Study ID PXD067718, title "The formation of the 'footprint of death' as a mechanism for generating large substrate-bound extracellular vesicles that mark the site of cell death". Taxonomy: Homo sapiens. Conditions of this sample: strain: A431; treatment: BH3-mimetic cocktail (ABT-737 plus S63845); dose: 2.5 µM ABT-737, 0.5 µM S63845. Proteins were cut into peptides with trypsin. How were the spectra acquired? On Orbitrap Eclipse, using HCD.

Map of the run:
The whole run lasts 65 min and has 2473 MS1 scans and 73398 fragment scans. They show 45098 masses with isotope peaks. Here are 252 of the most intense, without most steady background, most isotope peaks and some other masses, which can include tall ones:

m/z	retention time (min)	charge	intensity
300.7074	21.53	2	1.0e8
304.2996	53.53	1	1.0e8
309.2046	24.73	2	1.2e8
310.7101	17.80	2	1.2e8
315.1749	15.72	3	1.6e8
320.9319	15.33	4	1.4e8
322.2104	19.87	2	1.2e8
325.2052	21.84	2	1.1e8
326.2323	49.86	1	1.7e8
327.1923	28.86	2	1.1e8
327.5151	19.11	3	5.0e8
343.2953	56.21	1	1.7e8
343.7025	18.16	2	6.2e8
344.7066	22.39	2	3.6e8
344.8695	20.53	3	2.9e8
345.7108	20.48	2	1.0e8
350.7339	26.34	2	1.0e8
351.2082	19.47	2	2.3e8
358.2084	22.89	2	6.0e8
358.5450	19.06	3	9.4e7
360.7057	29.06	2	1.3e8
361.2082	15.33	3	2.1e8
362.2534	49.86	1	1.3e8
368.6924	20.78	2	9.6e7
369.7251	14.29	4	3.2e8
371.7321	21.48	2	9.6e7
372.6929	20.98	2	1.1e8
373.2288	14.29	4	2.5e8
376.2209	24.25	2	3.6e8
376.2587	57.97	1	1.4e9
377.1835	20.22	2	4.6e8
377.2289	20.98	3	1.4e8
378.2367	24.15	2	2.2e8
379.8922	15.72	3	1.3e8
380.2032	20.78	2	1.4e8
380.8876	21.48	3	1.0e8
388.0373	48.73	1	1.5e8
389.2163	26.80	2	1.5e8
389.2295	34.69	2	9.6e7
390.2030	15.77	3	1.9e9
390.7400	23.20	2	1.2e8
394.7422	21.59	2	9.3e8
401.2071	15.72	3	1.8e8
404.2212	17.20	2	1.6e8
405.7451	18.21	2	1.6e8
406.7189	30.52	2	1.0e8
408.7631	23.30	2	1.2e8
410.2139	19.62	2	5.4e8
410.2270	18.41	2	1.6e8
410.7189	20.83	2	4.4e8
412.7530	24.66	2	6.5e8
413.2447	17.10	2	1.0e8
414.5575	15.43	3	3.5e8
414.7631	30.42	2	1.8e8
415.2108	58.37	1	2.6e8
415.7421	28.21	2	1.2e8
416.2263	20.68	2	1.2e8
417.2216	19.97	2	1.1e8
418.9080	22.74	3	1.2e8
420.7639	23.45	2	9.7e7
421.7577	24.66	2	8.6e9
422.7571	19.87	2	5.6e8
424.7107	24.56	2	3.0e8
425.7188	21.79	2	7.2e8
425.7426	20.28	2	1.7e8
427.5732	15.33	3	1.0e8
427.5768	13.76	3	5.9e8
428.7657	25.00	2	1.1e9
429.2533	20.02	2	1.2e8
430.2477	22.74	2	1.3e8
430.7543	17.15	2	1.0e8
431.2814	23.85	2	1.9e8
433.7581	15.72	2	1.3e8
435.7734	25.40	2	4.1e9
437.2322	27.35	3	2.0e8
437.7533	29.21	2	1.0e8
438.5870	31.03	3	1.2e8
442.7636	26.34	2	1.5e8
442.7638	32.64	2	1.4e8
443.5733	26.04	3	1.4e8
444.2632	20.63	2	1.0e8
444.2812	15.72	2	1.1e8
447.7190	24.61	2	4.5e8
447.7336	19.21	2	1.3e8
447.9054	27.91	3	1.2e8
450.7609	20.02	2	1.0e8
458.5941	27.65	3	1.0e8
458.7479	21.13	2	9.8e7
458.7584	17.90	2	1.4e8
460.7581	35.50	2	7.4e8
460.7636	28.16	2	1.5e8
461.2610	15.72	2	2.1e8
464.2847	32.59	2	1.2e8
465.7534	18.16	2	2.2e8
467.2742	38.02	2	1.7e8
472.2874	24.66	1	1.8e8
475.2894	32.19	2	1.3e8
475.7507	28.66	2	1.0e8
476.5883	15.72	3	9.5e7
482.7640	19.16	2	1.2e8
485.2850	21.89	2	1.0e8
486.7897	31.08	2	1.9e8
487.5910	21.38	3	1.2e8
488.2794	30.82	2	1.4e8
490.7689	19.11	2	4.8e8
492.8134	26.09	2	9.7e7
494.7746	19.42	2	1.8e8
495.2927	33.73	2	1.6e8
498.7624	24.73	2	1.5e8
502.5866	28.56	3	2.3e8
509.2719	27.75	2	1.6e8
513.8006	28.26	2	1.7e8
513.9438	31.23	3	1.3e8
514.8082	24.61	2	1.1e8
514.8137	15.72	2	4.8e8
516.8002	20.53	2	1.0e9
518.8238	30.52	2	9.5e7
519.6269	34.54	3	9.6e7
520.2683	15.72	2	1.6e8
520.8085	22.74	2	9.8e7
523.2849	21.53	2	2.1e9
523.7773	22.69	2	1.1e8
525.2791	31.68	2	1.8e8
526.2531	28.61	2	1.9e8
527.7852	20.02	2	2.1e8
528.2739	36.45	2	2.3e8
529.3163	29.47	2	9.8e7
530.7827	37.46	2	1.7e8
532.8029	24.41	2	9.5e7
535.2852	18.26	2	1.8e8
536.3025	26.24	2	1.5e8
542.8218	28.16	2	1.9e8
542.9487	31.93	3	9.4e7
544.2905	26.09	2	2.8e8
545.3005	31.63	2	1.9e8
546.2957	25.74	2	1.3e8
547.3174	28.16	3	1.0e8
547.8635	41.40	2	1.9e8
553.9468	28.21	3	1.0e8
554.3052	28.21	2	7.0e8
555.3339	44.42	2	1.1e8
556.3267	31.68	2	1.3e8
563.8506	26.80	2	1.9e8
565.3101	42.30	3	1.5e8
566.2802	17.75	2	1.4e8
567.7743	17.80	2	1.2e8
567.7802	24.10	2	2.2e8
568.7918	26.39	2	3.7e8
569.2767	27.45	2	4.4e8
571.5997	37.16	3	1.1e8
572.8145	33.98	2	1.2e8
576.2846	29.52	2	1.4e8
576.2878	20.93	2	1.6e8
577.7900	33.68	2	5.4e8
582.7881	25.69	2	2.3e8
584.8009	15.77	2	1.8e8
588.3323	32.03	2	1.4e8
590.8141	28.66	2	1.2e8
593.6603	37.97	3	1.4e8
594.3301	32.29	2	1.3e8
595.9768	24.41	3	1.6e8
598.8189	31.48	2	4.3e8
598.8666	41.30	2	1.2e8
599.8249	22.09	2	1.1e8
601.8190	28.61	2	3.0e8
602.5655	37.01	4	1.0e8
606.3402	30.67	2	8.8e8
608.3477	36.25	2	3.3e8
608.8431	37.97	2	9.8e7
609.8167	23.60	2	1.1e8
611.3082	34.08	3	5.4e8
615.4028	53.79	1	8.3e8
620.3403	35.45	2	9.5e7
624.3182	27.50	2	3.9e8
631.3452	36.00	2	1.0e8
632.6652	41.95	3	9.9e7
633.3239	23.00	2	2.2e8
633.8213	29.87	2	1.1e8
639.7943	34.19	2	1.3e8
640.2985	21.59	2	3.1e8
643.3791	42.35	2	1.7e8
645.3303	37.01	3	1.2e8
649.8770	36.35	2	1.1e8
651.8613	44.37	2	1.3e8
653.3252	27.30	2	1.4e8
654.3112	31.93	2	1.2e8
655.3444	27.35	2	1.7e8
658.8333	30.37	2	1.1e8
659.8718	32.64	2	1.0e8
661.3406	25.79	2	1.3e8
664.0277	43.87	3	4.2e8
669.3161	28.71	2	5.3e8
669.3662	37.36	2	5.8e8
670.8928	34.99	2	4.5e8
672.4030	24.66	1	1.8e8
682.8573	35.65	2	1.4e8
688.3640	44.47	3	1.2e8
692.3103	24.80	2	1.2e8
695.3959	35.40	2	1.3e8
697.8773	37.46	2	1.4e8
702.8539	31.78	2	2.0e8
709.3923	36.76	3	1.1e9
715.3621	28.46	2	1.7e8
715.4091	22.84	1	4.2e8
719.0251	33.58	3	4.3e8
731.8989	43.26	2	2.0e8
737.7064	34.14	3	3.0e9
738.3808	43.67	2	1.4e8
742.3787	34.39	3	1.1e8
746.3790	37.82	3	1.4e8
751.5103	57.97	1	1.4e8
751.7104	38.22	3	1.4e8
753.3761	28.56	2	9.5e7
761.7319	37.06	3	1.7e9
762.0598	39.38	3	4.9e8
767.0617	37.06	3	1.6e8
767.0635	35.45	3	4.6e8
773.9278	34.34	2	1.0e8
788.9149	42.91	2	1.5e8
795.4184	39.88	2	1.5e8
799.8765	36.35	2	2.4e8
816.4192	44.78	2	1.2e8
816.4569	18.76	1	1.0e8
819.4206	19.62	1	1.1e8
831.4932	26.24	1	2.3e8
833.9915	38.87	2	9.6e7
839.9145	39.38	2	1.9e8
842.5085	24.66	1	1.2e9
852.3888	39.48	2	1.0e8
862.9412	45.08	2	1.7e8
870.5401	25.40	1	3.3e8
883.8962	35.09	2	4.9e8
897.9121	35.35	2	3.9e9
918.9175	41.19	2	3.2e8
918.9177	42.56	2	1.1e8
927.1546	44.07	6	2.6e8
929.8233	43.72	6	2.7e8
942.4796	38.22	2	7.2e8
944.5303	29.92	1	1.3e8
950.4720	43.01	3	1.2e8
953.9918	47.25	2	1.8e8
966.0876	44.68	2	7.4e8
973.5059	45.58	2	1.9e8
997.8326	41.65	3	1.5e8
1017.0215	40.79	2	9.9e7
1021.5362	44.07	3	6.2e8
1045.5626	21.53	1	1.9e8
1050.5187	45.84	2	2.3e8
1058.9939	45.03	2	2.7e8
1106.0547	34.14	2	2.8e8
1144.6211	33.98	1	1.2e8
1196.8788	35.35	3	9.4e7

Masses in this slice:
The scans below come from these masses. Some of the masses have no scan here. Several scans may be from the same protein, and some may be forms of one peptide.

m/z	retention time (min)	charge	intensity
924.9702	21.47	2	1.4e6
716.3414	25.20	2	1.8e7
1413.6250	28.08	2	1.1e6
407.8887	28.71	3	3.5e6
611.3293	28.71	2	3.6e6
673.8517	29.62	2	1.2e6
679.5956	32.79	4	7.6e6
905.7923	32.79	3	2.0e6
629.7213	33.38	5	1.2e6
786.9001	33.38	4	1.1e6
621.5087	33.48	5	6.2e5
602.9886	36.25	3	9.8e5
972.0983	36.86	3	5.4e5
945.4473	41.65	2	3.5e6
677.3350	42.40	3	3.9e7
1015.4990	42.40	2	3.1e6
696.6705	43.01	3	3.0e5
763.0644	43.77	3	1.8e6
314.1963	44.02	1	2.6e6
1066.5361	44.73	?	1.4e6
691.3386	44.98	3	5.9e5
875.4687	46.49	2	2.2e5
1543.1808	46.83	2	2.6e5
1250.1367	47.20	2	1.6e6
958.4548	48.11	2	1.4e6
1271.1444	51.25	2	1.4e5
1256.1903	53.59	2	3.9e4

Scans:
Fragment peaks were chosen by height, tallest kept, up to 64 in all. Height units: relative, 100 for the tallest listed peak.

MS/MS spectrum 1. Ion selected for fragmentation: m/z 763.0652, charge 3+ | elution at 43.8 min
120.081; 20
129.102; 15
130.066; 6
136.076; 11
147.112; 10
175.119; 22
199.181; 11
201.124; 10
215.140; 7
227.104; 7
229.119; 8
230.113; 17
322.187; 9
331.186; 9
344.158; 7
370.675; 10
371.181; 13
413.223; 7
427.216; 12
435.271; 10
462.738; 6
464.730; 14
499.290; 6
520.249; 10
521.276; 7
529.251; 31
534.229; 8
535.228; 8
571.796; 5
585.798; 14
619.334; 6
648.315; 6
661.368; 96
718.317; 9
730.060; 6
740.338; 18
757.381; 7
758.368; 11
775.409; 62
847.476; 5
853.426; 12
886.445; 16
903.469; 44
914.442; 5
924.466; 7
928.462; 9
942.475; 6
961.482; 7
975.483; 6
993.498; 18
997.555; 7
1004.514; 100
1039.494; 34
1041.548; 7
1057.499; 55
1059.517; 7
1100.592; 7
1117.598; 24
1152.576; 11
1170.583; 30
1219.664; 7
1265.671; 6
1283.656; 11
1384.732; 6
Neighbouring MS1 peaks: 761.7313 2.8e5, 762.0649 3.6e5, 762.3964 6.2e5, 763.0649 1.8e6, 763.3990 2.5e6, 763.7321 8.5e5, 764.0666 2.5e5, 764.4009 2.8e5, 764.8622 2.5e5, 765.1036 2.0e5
Assignments: 120.081 imm(F), 175.119 y1, 201.124 DL-CO internal, 215.140 LT internal, 227.104 b2, 229.119 DL internal, 230.113 TQ internal, 322.187 y2, 331.186 y5++, 344.158 TQN internal, 370.675 b6-H2O++, 427.216 b7-H2O++, 435.271 y3, 462.738 b8-H2O++, 520.249 b9-H2O++, 529.251 b9++, 585.798 b10++, 661.368 y5, 740.338 b6-H2O, 757.381 p-NH3+++, 775.409 y6, 853.426 b7-H2O, 886.445 y7-NH3, 903.469 y7, 924.466 b8-H2O, 942.475 b8, 993.498 b9-CH4SO, 1004.514 y8, 1039.494 b9-H2O, 1057.499 b9, 1117.598 y9, 1152.576 b10-H2O, 1170.583 b10, 1219.664 b11-CH4SO, 1265.671 b11-H2O, 1283.656 b11, 1384.732 b12
Shortlist: {"EPLRM[Oxidation]DLADLLTQNPELFR": 0.99}
Protein: Ubiquitin/ISG15-conjugating enzyme E2 L6 (UBE2L6, O14933)

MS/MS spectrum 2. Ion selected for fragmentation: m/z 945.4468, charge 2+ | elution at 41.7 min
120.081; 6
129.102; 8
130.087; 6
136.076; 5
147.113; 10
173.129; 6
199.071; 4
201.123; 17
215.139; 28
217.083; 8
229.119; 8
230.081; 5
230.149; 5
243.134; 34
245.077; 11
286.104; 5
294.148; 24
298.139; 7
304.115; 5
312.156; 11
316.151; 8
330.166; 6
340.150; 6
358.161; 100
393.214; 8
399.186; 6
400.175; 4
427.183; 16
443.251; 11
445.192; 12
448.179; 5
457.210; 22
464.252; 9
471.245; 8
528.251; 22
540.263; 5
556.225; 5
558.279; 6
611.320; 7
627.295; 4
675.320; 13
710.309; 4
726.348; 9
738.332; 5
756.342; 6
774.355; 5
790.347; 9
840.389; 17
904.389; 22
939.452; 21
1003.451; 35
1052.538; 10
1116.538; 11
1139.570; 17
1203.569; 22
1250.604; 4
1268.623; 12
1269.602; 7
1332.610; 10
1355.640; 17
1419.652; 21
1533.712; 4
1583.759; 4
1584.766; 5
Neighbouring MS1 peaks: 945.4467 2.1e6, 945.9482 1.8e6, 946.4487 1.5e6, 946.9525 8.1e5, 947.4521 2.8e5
Assignments: 120.081 imm(F), 129.102 y1-H2O, 130.087 y1-NH3, 136.076 imm(Y), 147.113 y1, 173.129 LS-CO internal, 199.071 SE-H2O internal, 201.123 LS internal, 215.139 a2, 217.083 SE internal, 229.119 DL internal, 230.149 y2-CH4SO, 243.134 b2, 245.077 ED internal, 286.104 SES-H2O internal, 294.148 y2, 298.139 DLS-H2O internal, 304.115 SES internal, 316.151 DLS internal, 330.166 a3, 340.150 b3-H2O, 358.161 b3, 393.214 y3-CH4SO, 443.251 a4, 445.192 EDLS internal, 448.179 NDFA internal, 457.210 y3, 464.252 y4-CH4SO, 471.245 b4, 528.251 y4, 540.263 b5-H2O, 558.279 b5, 611.320 y5-CH4SO, 675.320 y5, 726.348 y6-CH4SO, 756.342 b7-H2O, 774.355 b7, 790.347 y6, 840.389 y7-CH4SO, 904.389 y7, 939.452 y8-CH4SO, 1003.451 y8, 1052.538 y9-CH4SO, 1116.538 y9, 1139.570 y10-CH4SO, 1203.569 y10, 1268.623 y11-CH4SO, 1332.610 y11, 1355.640 y12-CH4SO, 1419.652 y12, 1583.759 y14-CH4SO, 1584.766 y14-CH4SO isotope
Shortlist: {"LEDLSESIVNDFAYM[Oxidation]K": 0.99}
Protein: Transmembrane emp24 domain-containing protein 10 (TMED10, P49755)

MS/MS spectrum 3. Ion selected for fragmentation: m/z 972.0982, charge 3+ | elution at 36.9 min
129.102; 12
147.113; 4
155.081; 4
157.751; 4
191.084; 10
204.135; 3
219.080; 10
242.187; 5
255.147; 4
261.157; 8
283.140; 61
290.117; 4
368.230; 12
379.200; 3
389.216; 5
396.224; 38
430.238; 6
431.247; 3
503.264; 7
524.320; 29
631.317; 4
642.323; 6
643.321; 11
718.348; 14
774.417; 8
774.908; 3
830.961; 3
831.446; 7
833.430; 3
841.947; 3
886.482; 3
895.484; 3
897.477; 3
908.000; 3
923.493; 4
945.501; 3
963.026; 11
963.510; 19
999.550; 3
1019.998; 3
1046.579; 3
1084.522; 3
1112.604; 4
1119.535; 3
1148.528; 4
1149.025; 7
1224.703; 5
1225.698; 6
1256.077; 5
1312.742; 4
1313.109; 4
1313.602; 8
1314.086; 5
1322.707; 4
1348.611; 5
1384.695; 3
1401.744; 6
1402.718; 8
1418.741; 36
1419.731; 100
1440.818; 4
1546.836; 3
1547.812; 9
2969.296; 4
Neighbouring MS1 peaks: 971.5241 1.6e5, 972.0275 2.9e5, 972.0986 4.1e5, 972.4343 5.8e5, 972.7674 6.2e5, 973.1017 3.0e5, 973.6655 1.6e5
Assignments: 129.102 y1-H2O, 147.113 y1, 155.081 b2-CH4SO, 191.084 a2, 219.080 b2, 290.117 b3, 1119.535 y9, 1148.528 y18++, 1149.025 y18++ isotope, 1348.611 y22++
Shortlist: {"M[Oxidation]AADDVEEYMIERPEPEFQDLNEK": 0.60}
Protein: Programmed cell death protein 10 (PDCD10, Q9BUL8), if the peptide is right

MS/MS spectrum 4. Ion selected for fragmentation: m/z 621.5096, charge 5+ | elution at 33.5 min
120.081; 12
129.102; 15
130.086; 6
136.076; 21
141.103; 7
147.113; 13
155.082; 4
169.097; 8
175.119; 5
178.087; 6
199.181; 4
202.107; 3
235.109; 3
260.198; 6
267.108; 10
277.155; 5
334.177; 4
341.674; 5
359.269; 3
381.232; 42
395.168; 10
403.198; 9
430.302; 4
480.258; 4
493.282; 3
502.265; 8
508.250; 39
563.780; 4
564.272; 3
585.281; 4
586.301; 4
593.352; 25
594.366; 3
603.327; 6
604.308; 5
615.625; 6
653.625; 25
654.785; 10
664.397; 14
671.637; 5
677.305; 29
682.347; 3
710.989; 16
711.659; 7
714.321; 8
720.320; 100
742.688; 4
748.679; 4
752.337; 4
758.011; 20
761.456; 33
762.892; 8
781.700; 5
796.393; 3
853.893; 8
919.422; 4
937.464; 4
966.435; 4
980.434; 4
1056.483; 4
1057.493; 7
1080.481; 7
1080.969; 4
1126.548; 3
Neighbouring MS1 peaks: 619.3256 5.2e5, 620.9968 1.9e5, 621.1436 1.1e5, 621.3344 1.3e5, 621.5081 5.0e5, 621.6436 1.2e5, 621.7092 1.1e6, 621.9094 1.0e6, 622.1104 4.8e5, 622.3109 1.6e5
Assignments: 120.081 imm(F), 129.102 y1-H2O, 130.086 y1-NH3, 136.076 imm(Y), 141.103 AP-CO internal, 147.113 y1, 169.097 AP internal, 235.109 AY internal, 260.198 y2, 267.108 EH internal, 334.177 YAV internal, 359.269 y3, 381.232 y7++, 403.198 APAY internal, 430.302 y4, 502.265 PAYAV internal, 653.625 b16+++, 654.785 b10++, 664.397 y6, 677.305 b17+++, 720.320 b18+++, 758.011 b19+++, 761.456 y7, 781.700 b20+++, 796.393 b13++, 853.893 b14++, 919.422 b7, 1056.483 b8
Shortlist: {"FRDEELEHHDIGLDHDAELAPAYAVLK": 0.99}
Protein: NADPH-dependent 3-demethoxyubiquinone 3-hydroxylase, mitochondrial (COQ7, Q99807)

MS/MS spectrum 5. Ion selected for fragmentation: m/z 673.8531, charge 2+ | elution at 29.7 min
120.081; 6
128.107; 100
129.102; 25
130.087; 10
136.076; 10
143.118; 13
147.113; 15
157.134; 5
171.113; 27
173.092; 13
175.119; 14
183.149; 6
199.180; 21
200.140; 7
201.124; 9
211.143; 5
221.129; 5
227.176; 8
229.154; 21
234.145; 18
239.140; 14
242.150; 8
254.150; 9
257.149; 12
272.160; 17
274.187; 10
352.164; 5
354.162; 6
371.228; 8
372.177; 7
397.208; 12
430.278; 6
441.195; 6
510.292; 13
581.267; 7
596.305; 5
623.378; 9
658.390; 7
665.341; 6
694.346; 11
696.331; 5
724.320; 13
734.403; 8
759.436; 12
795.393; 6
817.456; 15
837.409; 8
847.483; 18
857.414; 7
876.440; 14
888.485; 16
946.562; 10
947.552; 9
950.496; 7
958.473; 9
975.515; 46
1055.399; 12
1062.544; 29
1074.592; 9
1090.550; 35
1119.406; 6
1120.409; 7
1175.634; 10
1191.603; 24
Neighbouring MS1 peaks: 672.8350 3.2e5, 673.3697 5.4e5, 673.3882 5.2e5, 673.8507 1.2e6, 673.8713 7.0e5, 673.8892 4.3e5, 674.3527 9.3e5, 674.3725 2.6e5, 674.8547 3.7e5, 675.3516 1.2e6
Assignments: 128.107 a1, 129.102 y1-H2O, 130.087 y1-NH3, 136.076 imm(Y), 147.113 y1, 199.180 IL-CO internal, 227.176 IL internal, 229.154 a2, 234.145 y2, 239.140 b2-H2O, 257.149 b2, 354.162 b3-H2O, 372.177 b3, 397.208 y3, 441.195 b4-H2O, 510.292 y4, 596.305 y11++, 623.378 y5, 665.341 p-NH3++, 696.331 a7, 724.320 b7, 817.456 y7, 837.409 b8, 888.485 y8, 950.496 b9, 975.515 y9, 1090.550 y10, 1191.603 y11
Shortlist: {"[Acetyl]-ITDSAGHILYSK": 0.80}
Protein: Transmembrane emp24 domain-containing protein 10 (TMED10, P49755), if the peptide is right

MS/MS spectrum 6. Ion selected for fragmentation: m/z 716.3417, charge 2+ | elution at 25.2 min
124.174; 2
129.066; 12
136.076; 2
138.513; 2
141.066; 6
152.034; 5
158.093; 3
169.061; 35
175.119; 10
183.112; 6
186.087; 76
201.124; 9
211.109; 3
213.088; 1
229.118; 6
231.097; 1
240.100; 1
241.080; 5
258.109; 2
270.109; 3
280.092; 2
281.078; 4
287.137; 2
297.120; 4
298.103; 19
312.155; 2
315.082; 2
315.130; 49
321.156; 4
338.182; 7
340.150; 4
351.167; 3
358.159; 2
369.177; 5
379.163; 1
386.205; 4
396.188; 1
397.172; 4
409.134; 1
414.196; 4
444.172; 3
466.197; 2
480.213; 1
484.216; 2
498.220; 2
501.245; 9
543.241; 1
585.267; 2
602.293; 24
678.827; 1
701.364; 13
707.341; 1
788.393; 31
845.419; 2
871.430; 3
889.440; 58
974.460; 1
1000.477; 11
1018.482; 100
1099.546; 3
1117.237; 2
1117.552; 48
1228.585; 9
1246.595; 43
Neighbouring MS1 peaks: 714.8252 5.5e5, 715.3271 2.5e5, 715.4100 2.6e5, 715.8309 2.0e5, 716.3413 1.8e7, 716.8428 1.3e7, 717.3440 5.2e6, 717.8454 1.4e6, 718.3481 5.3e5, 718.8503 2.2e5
Assignments: 136.076 imm(Y), 158.093 a2, 169.061 b2-NH3, 175.119 y1, 183.112 VT-H2O internal, 186.087 b2, 201.124 VT internal, 211.109 EV-H2O internal, 213.088 ET-H2O internal, 229.118 EV internal, 231.097 ET internal, 240.100 QE-H2O internal, 258.109 QE internal, 287.137 a3, 297.120 b3-H2O, 298.103 b3-NH3, 315.130 b3, 321.156 y2-NH3, 338.182 y2, 340.150 EVE-H2O internal, 358.159 EVE internal, 386.205 a4, 396.188 b4-H2O, 397.172 b4-NH3, 414.196 b4, 484.216 y3-NH3, 501.245 y3, 543.241 b5, 585.267 y4-NH3, 602.293 y4, 678.827 y11-H2O++, 701.364 y5, 707.341 p-H2O++, 788.393 y6, 871.430 y7-H2O, 889.440 y7, 1000.477 y8-H2O, 1018.482 y8, 1099.546 y9-H2O, 1117.552 y9, 1228.585 y10-H2O, 1246.595 y10
Shortlist: {"GQEVETSVTYYR": 0.99}
Protein: Cytochrome b5 type B (CYB5B, O43169)

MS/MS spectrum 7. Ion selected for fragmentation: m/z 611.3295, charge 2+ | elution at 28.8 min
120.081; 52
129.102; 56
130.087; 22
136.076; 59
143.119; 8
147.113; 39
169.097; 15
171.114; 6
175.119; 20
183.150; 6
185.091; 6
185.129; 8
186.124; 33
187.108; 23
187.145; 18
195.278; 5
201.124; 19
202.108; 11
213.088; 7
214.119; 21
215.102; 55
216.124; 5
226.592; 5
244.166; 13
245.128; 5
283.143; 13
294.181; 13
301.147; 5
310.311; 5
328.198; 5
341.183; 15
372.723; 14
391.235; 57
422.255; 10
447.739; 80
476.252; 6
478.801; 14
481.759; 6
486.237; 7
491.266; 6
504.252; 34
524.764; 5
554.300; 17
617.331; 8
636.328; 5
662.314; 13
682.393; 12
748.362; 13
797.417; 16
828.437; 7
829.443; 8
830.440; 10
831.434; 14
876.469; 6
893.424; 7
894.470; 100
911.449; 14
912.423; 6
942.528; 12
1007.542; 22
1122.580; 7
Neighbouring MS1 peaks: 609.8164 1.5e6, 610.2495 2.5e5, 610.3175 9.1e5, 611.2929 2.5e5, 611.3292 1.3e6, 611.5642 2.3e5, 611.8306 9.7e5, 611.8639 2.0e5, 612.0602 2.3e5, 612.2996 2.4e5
Assignments: 120.081 imm(F), 129.102 y1-H2O, 130.087 y1-NH3, 136.076 imm(Y), 147.113 y1, 185.091 PD-CO internal, 187.108 a2, 213.088 PD internal, 215.102 b2, 245.128 PF internal, 294.181 y2, 341.183 PDK internal, 391.235 y3, 447.739 y7++, 554.300 y4, 682.393 y5, 748.362 PDKYPF internal, 797.417 y6, 831.434 b7, 876.469 y7-H2O, 894.470 y7, 911.449 b8-NH3, 1122.580 y9
Shortlist: {"VDLPDKYPFK": 0.99}
Protein: Ubiquitin-conjugating enzyme E2 H (UBE2H, P62256)

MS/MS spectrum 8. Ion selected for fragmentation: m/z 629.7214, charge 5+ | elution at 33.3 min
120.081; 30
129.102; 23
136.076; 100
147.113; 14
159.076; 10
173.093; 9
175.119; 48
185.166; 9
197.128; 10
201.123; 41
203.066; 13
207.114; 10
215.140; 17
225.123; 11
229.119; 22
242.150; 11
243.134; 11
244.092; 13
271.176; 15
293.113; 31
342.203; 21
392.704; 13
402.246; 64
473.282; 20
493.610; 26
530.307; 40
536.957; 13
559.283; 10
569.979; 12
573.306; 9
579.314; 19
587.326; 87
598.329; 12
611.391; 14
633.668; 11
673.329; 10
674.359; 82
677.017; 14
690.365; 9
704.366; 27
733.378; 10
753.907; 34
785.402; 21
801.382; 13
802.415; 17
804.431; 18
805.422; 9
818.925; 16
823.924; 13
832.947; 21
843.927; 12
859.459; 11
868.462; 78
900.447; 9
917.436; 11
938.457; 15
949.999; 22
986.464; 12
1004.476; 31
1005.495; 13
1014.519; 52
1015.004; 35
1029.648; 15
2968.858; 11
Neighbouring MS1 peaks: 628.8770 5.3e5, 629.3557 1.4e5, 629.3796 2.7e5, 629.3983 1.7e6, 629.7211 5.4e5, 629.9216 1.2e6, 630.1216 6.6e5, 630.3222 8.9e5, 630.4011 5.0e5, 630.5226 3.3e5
Assignments: 136.076 imm(Y), 159.076 TG internal, 175.119 y1, 201.123 VT internal, 203.066 SD internal, 215.140 EI-CO internal, 225.123 EI-H2O internal, 229.119 DL internal, 243.134 EI internal, 244.092 DQ internal, 271.176 y2-NH3, 293.113 YE internal, 342.203 DLL internal, 392.704 y9-H2O++, 402.246 y4, 473.282 y5, 530.307 y6, 559.283 y12++, 579.314 b15+++, 587.326 y7, 633.668 b16+++, 674.359 y8, 704.366 b11++, 753.907 b12++, 785.402 y9-NH3, 801.382 b6, 802.415 y9, 804.431 b13++, 823.924 b14-H2O++, 832.947 b14++, 859.459 b15-H2O++, 868.462 b15++, 917.436 y10, 938.457 b7, 949.999 b16++, 986.464 y11-H2O, 1004.476 y11, 1005.495 b17-H2O++, 1014.519 b17++
Shortlist: {"C[Carbamidomethyl]LREEIHKDLLVTGAYEISDQSGGAGGLR": 0.99}
Protein: Transmembrane emp24 domain-containing protein 10 (TMED10, P49755)

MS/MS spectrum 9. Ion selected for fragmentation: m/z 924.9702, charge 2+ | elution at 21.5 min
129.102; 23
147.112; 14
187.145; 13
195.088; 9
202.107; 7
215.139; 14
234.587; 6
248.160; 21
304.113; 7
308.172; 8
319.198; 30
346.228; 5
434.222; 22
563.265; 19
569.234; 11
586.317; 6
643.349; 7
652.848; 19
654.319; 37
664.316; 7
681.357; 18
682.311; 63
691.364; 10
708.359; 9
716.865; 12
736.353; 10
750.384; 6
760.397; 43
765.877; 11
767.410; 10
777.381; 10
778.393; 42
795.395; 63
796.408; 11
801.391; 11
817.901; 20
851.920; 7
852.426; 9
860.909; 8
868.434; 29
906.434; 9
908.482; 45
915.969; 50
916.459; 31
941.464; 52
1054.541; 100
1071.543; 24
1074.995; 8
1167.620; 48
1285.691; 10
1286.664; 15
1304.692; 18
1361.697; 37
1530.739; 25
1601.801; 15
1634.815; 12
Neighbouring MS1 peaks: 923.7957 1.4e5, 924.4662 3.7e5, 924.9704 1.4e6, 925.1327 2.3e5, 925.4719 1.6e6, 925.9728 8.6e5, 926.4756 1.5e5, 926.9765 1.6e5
Assignments: 129.102 y1-H2O, 147.112 y1, 187.145 a2, 195.088 GH internal, 215.139 b2, 248.160 y2, 304.113 TDS internal, 308.172 GHI internal, 319.198 y3, 434.222 y4, 563.265 y5, 652.848 y11++, 654.319 a7, 664.316 b7-H2O, 681.357 y12++, 682.311 b7, 691.364 y6, 708.359 b13++, 716.865 y13++, 760.397 y14++, 765.877 b14++, 777.381 b8-H2O, 778.393 y7, 795.395 b8, 801.391 b15++, 817.901 y15++, 851.920 b16++, 852.426 b16++ isotope, 868.434 y16++, 908.482 b9, 915.969 p-H2O++, 916.459 p-NH3++, 941.464 y8, 1054.541 y9, 1071.543 b10, 1167.620 y10, 1286.664 b12, 1304.692 y11, 1361.697 y12, 1530.739 b14, 1601.801 b15, 1634.815 y15
Shortlist: {"ITDSAGHILYSKEDATK": 0.99}
Protein: Transmembrane emp24 domain-containing protein 10 (TMED10, P49755)

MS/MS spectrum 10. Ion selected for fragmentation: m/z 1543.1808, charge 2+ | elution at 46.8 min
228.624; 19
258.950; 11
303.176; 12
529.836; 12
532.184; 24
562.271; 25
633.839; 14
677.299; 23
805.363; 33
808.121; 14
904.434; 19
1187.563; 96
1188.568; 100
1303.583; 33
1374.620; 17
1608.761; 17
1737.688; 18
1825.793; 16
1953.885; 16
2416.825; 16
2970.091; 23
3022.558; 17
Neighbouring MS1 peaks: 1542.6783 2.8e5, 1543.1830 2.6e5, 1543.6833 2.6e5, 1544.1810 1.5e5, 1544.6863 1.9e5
Assignments: 303.176 y2, 532.184 b5, 562.271 y4, 677.299 y5, 805.363 y6, 904.434 y7, 1187.563 y9, 1188.568 y9 isotope
Shortlist: {"DAANC[Carbamidomethyl]WTSLLESEYAADPWVQDQMQR picked at isotope +1": 0.90}
Protein: NudC domain-containing protein 2 (NUDCD2, Q8WVJ2)

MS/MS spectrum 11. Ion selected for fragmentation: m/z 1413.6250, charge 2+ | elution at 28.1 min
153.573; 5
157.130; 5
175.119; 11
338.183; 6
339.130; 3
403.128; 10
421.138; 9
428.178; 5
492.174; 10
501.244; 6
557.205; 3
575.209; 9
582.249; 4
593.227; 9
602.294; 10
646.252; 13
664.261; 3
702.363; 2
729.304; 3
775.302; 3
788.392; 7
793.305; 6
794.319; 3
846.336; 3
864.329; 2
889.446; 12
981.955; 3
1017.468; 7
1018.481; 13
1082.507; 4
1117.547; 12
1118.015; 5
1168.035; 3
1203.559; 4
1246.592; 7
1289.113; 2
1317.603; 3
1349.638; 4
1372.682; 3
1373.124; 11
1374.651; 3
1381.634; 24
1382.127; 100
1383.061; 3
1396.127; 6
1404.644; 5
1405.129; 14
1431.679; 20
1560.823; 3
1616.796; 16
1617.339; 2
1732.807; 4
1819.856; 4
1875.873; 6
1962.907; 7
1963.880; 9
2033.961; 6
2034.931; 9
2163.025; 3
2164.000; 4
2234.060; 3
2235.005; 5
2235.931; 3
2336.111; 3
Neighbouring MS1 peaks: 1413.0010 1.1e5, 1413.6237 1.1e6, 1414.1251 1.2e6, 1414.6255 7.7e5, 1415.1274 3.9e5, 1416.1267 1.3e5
Relative to scan 6, this peptide measures about 1394.57 Da heavier. Recurring here: that scan's y2, y3, y4, y6, y7, y8, y9 and y10.
Assignments: 175.119 y1, 338.183 y2, 403.128 b4-H2O, 421.138 b4, 428.178 b5-CH4SO, 492.174 b5, 501.244 y3, 575.209 b6-H2O, 593.227 b6, 602.294 y4, 646.252 b7-H2O, 664.261 b7, 729.304 b8-CH4SO, 775.302 b8-H2O, 788.392 y6, 793.305 b8, 846.336 b9-H2O, 864.329 b9, 889.446 y7, 981.955 y18++, 1017.468 y19++, 1018.481 y8, 1117.547 y9, 1168.035 y22++, 1203.559 y23++, 1246.592 y10, 1374.651 y11, 1404.644 p-H2O++, 1405.129 p-NH3++, 1431.679 y12, 1616.796 y14, 1875.873 y17, 1962.907 y18, 2033.961 y19, 2163.025 y20, 2234.060 y21
Shortlist: {"[Acetyl]-SGSM[Oxidation]ATAEASGSDGKGQEVETSVTYYR": 0.99}
Protein: Cytochrome b5 type B (CYB5B, O43169)

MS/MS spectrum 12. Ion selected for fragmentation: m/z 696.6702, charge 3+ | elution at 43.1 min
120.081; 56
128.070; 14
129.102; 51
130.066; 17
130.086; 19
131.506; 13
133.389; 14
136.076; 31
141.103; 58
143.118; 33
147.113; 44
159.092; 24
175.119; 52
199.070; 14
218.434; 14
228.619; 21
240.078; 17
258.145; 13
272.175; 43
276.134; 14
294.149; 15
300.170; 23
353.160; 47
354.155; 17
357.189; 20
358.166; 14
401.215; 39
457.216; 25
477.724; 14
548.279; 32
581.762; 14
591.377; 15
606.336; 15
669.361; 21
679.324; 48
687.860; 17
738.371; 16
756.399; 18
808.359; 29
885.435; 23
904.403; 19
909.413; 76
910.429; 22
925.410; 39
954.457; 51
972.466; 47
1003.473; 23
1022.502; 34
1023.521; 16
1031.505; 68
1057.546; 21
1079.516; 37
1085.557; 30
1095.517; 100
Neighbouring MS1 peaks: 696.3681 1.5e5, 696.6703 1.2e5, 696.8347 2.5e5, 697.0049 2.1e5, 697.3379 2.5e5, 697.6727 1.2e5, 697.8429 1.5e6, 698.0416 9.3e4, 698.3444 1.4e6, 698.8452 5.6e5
Compared with scan 2, the neutral mass is about 198.11 Da heavier. Shared peaks include scan 2's y1, y2, y3, y7 and y8. Moved by the same mass: that scan's b4 to 669.361 (b5 here), b5 to 756.399 (b6 here), b7 to 972.466 (b8 here).
Assignments: 120.081 imm(F), 129.102 y1-H2O, 130.086 y1-NH3, 136.076 imm(Y), 147.113 y1, 294.149 y2, 358.166 LED internal, 457.216 y3, 477.724 b8-H2O++, 669.361 b5, 738.371 b6-H2O, 756.399 b6, 885.435 b7, 904.403 y7, 954.457 b8-H2O, 972.466 b8, 1003.473 y8, 1085.557 b9
Shortlist: {"[Acetyl]-RLEDLSESIVNDFAYM[Oxidation]K": 0.75}
Protein: Transmembrane emp24 domain-containing protein 10 (TMED10, P49755), if the peptide is right

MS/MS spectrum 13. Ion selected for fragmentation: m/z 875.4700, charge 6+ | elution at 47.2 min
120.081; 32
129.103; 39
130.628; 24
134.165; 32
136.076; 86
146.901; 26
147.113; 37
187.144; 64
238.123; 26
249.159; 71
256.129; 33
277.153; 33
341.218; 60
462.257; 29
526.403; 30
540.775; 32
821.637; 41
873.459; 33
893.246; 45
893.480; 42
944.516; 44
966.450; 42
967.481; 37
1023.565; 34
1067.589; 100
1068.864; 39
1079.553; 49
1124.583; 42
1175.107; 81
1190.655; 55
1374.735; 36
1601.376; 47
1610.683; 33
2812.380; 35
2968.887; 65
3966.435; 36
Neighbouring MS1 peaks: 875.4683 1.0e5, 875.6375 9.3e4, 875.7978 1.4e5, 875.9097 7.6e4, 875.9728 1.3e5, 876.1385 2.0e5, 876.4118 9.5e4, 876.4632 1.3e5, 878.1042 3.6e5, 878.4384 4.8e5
Assignments: no ion series assigned
Shortlist: none found

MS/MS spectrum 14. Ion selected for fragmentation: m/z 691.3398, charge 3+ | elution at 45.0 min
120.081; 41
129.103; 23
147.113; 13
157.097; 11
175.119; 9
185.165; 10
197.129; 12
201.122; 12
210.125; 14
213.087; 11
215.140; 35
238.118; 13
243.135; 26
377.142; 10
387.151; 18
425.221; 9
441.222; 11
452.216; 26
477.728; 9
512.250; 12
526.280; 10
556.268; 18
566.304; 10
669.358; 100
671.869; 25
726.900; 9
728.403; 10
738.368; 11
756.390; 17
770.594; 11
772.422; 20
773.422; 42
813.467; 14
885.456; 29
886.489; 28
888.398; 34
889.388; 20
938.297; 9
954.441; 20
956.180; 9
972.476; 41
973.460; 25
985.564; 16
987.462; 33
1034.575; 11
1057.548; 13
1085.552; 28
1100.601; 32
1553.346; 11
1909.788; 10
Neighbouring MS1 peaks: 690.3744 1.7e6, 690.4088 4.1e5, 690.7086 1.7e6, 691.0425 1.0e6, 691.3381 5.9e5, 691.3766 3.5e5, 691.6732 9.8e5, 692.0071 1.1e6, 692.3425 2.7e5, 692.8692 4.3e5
Assignments: 120.081 imm(F), 129.103 y1-H2O, 147.113 y1, 441.222 y3, 477.728 b8-H2O++, 512.250 y4, 556.268 b4, 669.358 b5, 738.368 b6-H2O, 756.390 b6, 888.398 y7, 954.441 b8-H2O, 972.476 b8, 987.462 y8, 1057.548 a9, 1085.552 b9
Shortlist: {"[Acetyl]-RLEDLSESIVNDFAYMK": 0.75}
Protein: Transmembrane emp24 domain-containing protein 10 (TMED10, P49755), if the peptide is right

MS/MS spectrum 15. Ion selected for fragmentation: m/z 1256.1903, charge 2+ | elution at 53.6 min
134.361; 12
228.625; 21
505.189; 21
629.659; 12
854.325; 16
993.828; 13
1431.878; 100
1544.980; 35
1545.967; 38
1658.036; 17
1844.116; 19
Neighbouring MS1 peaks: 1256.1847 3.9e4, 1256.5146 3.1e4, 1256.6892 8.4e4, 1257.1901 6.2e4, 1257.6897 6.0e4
Assignments: 505.189 b4, 854.325 b6, 1431.878 y13, 1544.980 y14, 1658.036 y15, 1844.116 y16
Shortlist: {"SC[Carbamidomethyl]WAYWILPIIGAVLLGFLYR": 0.90}
Protein: Cytochrome b5 type B (CYB5B, O43169)

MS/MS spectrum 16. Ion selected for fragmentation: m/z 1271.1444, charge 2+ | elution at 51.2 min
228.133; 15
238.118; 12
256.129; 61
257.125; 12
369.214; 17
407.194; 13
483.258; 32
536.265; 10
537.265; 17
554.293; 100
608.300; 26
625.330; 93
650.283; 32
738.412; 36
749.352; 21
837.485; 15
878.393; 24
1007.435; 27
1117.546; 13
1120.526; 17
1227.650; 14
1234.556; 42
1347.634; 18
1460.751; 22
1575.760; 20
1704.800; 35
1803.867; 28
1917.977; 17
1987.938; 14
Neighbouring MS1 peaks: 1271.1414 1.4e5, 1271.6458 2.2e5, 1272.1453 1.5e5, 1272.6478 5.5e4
Assignments: 228.133 a2, 238.118 b2-H2O, 256.129 b2, 257.125 NAA internal, 369.214 b3, 407.194 y3, 483.258 b4, 537.265 b5-NH3, 554.293 b5, 608.300 b6-NH3, 625.330 b6, 650.283 y5, 738.412 b7, 749.352 y6, 837.485 b8, 878.393 y7, 1007.435 y8, 1120.526 y9, 1234.556 y10, 1347.634 y11, 1460.751 y12, 1575.760 y13, 1704.800 y14, 1803.867 y15
Shortlist: {"[Acetyl]-VNINAALVEDIINLEEVNEEMK": 0.90}
Protein: Ribosome-recycling factor, mitochondrial (MRRF, Q96E11)

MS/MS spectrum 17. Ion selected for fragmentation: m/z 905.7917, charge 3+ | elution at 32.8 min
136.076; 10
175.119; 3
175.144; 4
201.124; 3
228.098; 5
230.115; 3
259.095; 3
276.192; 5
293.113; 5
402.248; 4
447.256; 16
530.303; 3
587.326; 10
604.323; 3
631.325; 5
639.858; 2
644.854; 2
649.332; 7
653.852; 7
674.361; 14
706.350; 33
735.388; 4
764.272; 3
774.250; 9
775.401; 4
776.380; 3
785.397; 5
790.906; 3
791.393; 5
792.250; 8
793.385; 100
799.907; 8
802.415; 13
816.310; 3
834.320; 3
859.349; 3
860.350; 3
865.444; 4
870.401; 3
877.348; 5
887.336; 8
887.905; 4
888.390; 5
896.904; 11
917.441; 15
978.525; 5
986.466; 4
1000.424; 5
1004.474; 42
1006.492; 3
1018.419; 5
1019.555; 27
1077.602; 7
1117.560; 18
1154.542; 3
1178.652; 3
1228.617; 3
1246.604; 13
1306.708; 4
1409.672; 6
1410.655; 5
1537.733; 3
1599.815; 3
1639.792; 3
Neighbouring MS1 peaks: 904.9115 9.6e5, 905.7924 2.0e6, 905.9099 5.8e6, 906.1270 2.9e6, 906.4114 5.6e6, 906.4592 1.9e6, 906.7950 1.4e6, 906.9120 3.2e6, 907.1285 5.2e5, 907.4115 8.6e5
Relative to scan 8, the neutral mass is about 429.22 Da lighter. The peaks in common include that scan's y1, y4, y6, y7, y8, y9, y10 and y11. Moved by the same mass, divided by the ion's charge: scan 8's b15++ to 653.852 (b12++ here), b16++ to 735.388 (b13++ here), b17++ to 799.907 (b14++ here).
Assignments: 136.076 imm(Y), 175.119 y1, 230.115 TGA internal, 259.095 b2, 402.248 y4, 530.303 y6, 587.326 y7, 644.854 b12-H2O++, 653.852 b12++, 674.361 y8, 735.388 b13++, 785.397 y9-NH3, 790.906 b14-H2O++, 791.393 b14-NH3++, 799.907 b14++, 802.415 y9, 865.444 b7, 917.441 y10, 978.525 b8, 986.466 y11-H2O, 1004.474 y11, 1077.602 b9, 1117.560 y12, 1178.652 b10, 1246.604 y13, 1306.708 b12, 1409.672 y14, 1537.733 y16
Shortlist: {"EEIHKDLLVTGAYEISDQSGGAGGLR": 0.99}
Protein: Transmembrane emp24 domain-containing protein 10 (TMED10, P49755)

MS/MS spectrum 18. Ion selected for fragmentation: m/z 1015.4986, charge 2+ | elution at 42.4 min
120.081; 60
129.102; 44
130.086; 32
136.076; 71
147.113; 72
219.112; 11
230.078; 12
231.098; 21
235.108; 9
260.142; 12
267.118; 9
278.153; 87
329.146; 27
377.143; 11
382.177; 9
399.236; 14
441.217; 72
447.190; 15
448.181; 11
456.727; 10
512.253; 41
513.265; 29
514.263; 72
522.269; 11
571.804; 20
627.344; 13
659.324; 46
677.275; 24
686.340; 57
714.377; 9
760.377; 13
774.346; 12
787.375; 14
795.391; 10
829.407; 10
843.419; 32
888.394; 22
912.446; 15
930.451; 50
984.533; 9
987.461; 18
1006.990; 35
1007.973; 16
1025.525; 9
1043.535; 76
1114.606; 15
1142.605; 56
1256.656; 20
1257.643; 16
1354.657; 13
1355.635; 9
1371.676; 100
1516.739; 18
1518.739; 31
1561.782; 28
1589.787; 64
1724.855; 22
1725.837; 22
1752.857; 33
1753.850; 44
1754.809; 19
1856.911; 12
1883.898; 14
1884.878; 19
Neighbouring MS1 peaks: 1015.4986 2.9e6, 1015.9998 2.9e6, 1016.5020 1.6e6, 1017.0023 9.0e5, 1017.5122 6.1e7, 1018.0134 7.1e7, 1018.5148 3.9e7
Assignments: 120.081 imm(F), 129.102 y1-H2O, 130.086 y1-NH3, 136.076 imm(Y), 147.113 y1, 219.112 FA internal, 230.078 ND internal, 235.108 AY internal, 260.142 y2-H2O, 278.153 y2, 329.146 VND internal, 377.143 NDF internal, 382.177 FAY internal, 399.236 b3, 441.217 y3, 448.181 NDFA internal, 456.727 b8-H2O++, 512.253 y4, 513.265 b9-H2O++, 514.263 b4, 522.269 b9++, 571.804 b10++, 627.344 b5, 659.324 y5, 686.340 b12++, 714.377 b6, 774.346 y6, 795.391 b14++, 843.419 b7, 888.394 y7, 912.446 b8-H2O, 930.451 b8, 987.461 y8, 1006.990 p-NH3++, 1025.525 b9-H2O, 1043.535 b9, 1114.606 a10, 1142.605 b10, 1256.656 b11, 1354.657 b12-NH3, 1371.676 b12, 1516.739 y13, 1518.739 b13, 1561.782 a14, 1589.787 b14, 1724.855 a15, 1752.857 b15, 1753.850 b15 isotope, 1883.898 b16
Shortlist: {"RLEDLSESIVNDFAYMK": 0.99}
Protein: Transmembrane emp24 domain-containing protein 10 (TMED10, P49755)

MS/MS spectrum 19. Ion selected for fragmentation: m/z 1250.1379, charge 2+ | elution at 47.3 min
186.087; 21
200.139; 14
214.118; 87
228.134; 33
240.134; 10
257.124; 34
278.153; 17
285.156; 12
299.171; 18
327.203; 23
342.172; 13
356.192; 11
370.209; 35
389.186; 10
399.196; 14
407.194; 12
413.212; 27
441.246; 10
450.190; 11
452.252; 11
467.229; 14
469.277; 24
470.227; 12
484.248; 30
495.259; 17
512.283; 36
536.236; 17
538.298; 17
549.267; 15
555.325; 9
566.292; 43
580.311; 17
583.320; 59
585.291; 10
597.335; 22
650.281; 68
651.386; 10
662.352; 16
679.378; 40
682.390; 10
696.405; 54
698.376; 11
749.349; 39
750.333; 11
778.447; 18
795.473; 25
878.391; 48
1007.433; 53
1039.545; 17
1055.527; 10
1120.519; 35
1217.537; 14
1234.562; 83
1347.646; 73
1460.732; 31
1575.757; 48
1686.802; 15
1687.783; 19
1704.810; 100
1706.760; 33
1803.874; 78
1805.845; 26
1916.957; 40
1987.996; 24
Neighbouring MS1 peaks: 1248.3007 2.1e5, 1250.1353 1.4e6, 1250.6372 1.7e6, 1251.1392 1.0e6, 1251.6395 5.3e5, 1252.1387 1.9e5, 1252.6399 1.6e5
Against scan 16, the neutral mass is about 42.01 Da lighter. Shared peaks include scan 16's y8, y9, y10, y11, y12, y13, y14 and y15. Moved by the same mass: scan 16's b2 to 214.118, b3 to 327.203, b4 to 441.246, b5 to 512.283, b6 to 583.320.
Assignments: 186.087 NA internal, 200.139 NI-CO internal, 214.118 b2, 228.134 NI internal, 257.124 NAA internal, 278.153 y2, 299.171 INA internal, 327.203 b3, 370.209 INAA internal, 389.186 y3-H2O, 407.194 y3, 413.212 NINA internal, 441.246 b4, 495.259 b5-NH3, 512.283 b5, 536.236 y4, 555.325 a6, 566.292 b6-NH3, 583.320 b6, 650.281 y5, 679.378 b7-NH3, 696.405 b7, 749.349 y6, 778.447 b8-NH3, 795.473 b8, 878.391 y7, 1007.433 y8, 1039.545 b10, 1120.519 y9, 1217.537 y10-NH3, 1234.562 y10, 1347.646 y11, 1460.732 y12, 1575.757 y13, 1686.802 y14-H2O, 1687.783 y14-NH3, 1704.810 y14, 1803.874 y15, 1916.957 y16, 1987.996 y17
Shortlist: {"VNINAALVEDIINLEEVNEEMK": 0.99}
Protein: Ribosome-recycling factor, mitochondrial (MRRF, Q96E11)

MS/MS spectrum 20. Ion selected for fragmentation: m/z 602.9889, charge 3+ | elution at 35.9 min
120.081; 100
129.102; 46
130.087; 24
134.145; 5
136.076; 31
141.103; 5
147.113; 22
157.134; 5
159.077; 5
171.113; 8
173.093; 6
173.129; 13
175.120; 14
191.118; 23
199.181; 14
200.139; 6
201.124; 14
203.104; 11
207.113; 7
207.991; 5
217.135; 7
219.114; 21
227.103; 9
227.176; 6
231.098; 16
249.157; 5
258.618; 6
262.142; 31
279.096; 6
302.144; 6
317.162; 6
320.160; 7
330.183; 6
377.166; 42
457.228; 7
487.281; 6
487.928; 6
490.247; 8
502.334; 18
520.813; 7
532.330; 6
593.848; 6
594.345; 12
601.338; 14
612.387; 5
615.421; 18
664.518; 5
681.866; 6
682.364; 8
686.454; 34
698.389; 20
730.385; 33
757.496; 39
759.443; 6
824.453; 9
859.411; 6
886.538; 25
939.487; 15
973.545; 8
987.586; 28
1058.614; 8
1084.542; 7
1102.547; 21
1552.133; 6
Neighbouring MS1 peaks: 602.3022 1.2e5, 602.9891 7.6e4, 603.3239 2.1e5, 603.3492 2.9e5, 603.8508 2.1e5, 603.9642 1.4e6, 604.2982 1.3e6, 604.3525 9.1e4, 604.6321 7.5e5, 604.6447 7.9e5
Assignments: 120.081 imm(F), 129.102 y1-H2O, 130.087 y1-NH3, 136.076 imm(Y), 147.113 y1, 173.129 a2, 201.124 b2, 330.183 b3-H2O, 487.281 y8++, 601.338 y5, 681.866 y11++, 682.364 y11++ isotope, 698.389 y12-CH4SO++, 730.385 y12++
Shortlist: {"ISFPPEYPFKPPM[Oxidation]IK": 0.90}
Protein: Ubiquitin/ISG15-conjugating enzyme E2 L6 (UBE2L6, O14933)

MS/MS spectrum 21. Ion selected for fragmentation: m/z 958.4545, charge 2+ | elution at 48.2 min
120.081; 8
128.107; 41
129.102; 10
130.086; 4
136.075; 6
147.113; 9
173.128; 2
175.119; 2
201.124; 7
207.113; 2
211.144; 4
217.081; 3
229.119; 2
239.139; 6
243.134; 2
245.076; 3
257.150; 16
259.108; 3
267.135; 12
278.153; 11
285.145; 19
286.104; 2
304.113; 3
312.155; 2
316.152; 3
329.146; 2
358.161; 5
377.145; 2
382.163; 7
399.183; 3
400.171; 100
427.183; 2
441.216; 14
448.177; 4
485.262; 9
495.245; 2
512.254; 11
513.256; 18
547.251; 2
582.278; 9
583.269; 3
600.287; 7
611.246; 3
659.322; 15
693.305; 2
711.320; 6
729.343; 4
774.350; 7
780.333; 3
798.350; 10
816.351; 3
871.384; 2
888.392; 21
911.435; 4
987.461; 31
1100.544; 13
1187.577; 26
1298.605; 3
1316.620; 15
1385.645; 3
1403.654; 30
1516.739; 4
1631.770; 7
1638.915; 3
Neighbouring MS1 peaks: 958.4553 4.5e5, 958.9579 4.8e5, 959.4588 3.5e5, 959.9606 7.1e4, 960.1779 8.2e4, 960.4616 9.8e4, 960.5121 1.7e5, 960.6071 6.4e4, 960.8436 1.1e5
Compared with scan 18, the neutral mass is about 114.09 Da lighter. Shared peaks include that scan's y2, y3, y4, y5, y6, y7, y8 and y13. Shifted by that mass: that scan's b3 to 285.145 (b2 here), b4 to 400.171 (b3 here), b5 to 513.256 (b4 here), b6 to 600.287 (b5 here).
Assignments: 120.081 imm(F), 128.107 a1, 129.102 y1-H2O, 130.086 y1-NH3, 136.075 imm(Y), 147.113 y1, 173.128 LS-CO internal, 201.124 LS internal, 217.081 SE internal, 229.119 DL internal, 245.076 ED internal, 257.150 a2, 267.135 b2-H2O, 278.153 y2, 285.145 b2, 286.104 SES-H2O internal, 304.113 SES internal, 316.152 DLS internal, 329.146 VND internal, 358.161 EDL internal, 377.145 NDF internal, 382.163 b3-H2O, 400.171 b3, 441.216 y3, 485.262 a4, 495.245 b4-H2O, 512.254 y4, 513.256 b4, 582.278 b5-H2O, 600.287 b5, 659.322 y5, 711.320 b6-H2O, 774.350 y6, 798.350 b7-H2O, 888.392 y7, 911.435 b8-H2O, 987.461 y8, 1100.544 y9, 1187.577 y10, 1298.605 y11-H2O, 1316.620 y11, 1385.645 y12-H2O, 1403.654 y12, 1516.739 y13, 1631.770 y14
Shortlist: {"[Acetyl]-LEDLSESIVNDFAYMK": 0.60}
Protein: Transmembrane emp24 domain-containing protein 10 (TMED10, P49755), if the peptide is right

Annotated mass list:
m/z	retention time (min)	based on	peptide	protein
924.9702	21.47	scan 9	ITDSAGHILYSKEDATK	TMED10
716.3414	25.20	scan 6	GQEVETSVTYYR	CYB5B
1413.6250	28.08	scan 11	[Acetyl]-SGSM[Oxidation]ATAEASGSDGKGQEVETSVTYYR	CYB5B
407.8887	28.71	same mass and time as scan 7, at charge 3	VDLPDKYPFK	UBE2H
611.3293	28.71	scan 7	VDLPDKYPFK	UBE2H
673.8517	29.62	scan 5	[Acetyl]-ITDSAGHILYSK (uncertain)	TMED10, if the peptide is right
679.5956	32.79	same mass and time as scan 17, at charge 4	EEIHKDLLVTGAYEISDQSGGAGGLR	TMED10
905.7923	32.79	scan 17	EEIHKDLLVTGAYEISDQSGGAGGLR	TMED10
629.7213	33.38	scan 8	C[Carbamidomethyl]LREEIHKDLLVTGAYEISDQSGGAGGLR	TMED10
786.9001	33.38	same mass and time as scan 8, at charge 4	C[Carbamidomethyl]LREEIHKDLLVTGAYEISDQSGGAGGLR	TMED10
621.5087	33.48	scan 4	FRDEELEHHDIGLDHDAELAPAYAVLK	COQ7
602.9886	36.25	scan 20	ISFPPEYPFKPPM[Oxidation]IK	UBE2L6
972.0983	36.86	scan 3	M[Oxidation]AADDVEEYMIERPEPEFQDLNEK (uncertain)	PDCD10, if the peptide is right
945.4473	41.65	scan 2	LEDLSESIVNDFAYM[Oxidation]K	TMED10
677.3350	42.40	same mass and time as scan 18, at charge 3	RLEDLSESIVNDFAYMK	TMED10
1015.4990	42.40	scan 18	RLEDLSESIVNDFAYMK	TMED10
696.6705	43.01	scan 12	[Acetyl]-RLEDLSESIVNDFAYM[Oxidation]K (uncertain)	TMED10, if the peptide is right
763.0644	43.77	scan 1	EPLRM[Oxidation]DLADLLTQNPELFR	UBE2L6
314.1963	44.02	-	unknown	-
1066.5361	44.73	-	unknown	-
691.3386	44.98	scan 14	[Acetyl]-RLEDLSESIVNDFAYMK (uncertain)	TMED10, if the peptide is right
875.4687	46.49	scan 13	unknown	-
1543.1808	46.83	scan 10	DAANC[Carbamidomethyl]WTSLLESEYAADPWVQDQMQR picked at isotope +1	NUDCD2
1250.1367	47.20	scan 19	VNINAALVEDIINLEEVNEEMK	MRRF
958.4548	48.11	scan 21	[Acetyl]-LEDLSESIVNDFAYMK (uncertain)	TMED10, if the peptide is right
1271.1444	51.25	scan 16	[Acetyl]-VNINAALVEDIINLEEVNEEMK	MRRF
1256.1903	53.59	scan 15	SC[Carbamidomethyl]WAYWILPIIGAVLLGFLYR	CYB5B

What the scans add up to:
- Scans 1 and 20: 2 peptides of Ubiquitin/ISG15-conjugating enzyme E2 L6 (UBE2L6, O14933). These scans cover residues 55-69 and 119-137 of its 153 residues.
- Scans 2, 8, 9, 17 and 18: 5 peptides of Transmembrane emp24 domain-containing protein 10 (TMED10, P49755). These scans cover residues 43-71, 76-92 and 153-169 of its 219 residues. Scans 5, 12, 14 and 21 may belong here too.
- Scans 6, 11 and 15: 3 peptides of Cytochrome b5 type B (CYB5B, O43169). These scans cover residues 2-28 and 121-141 of its 150 residues.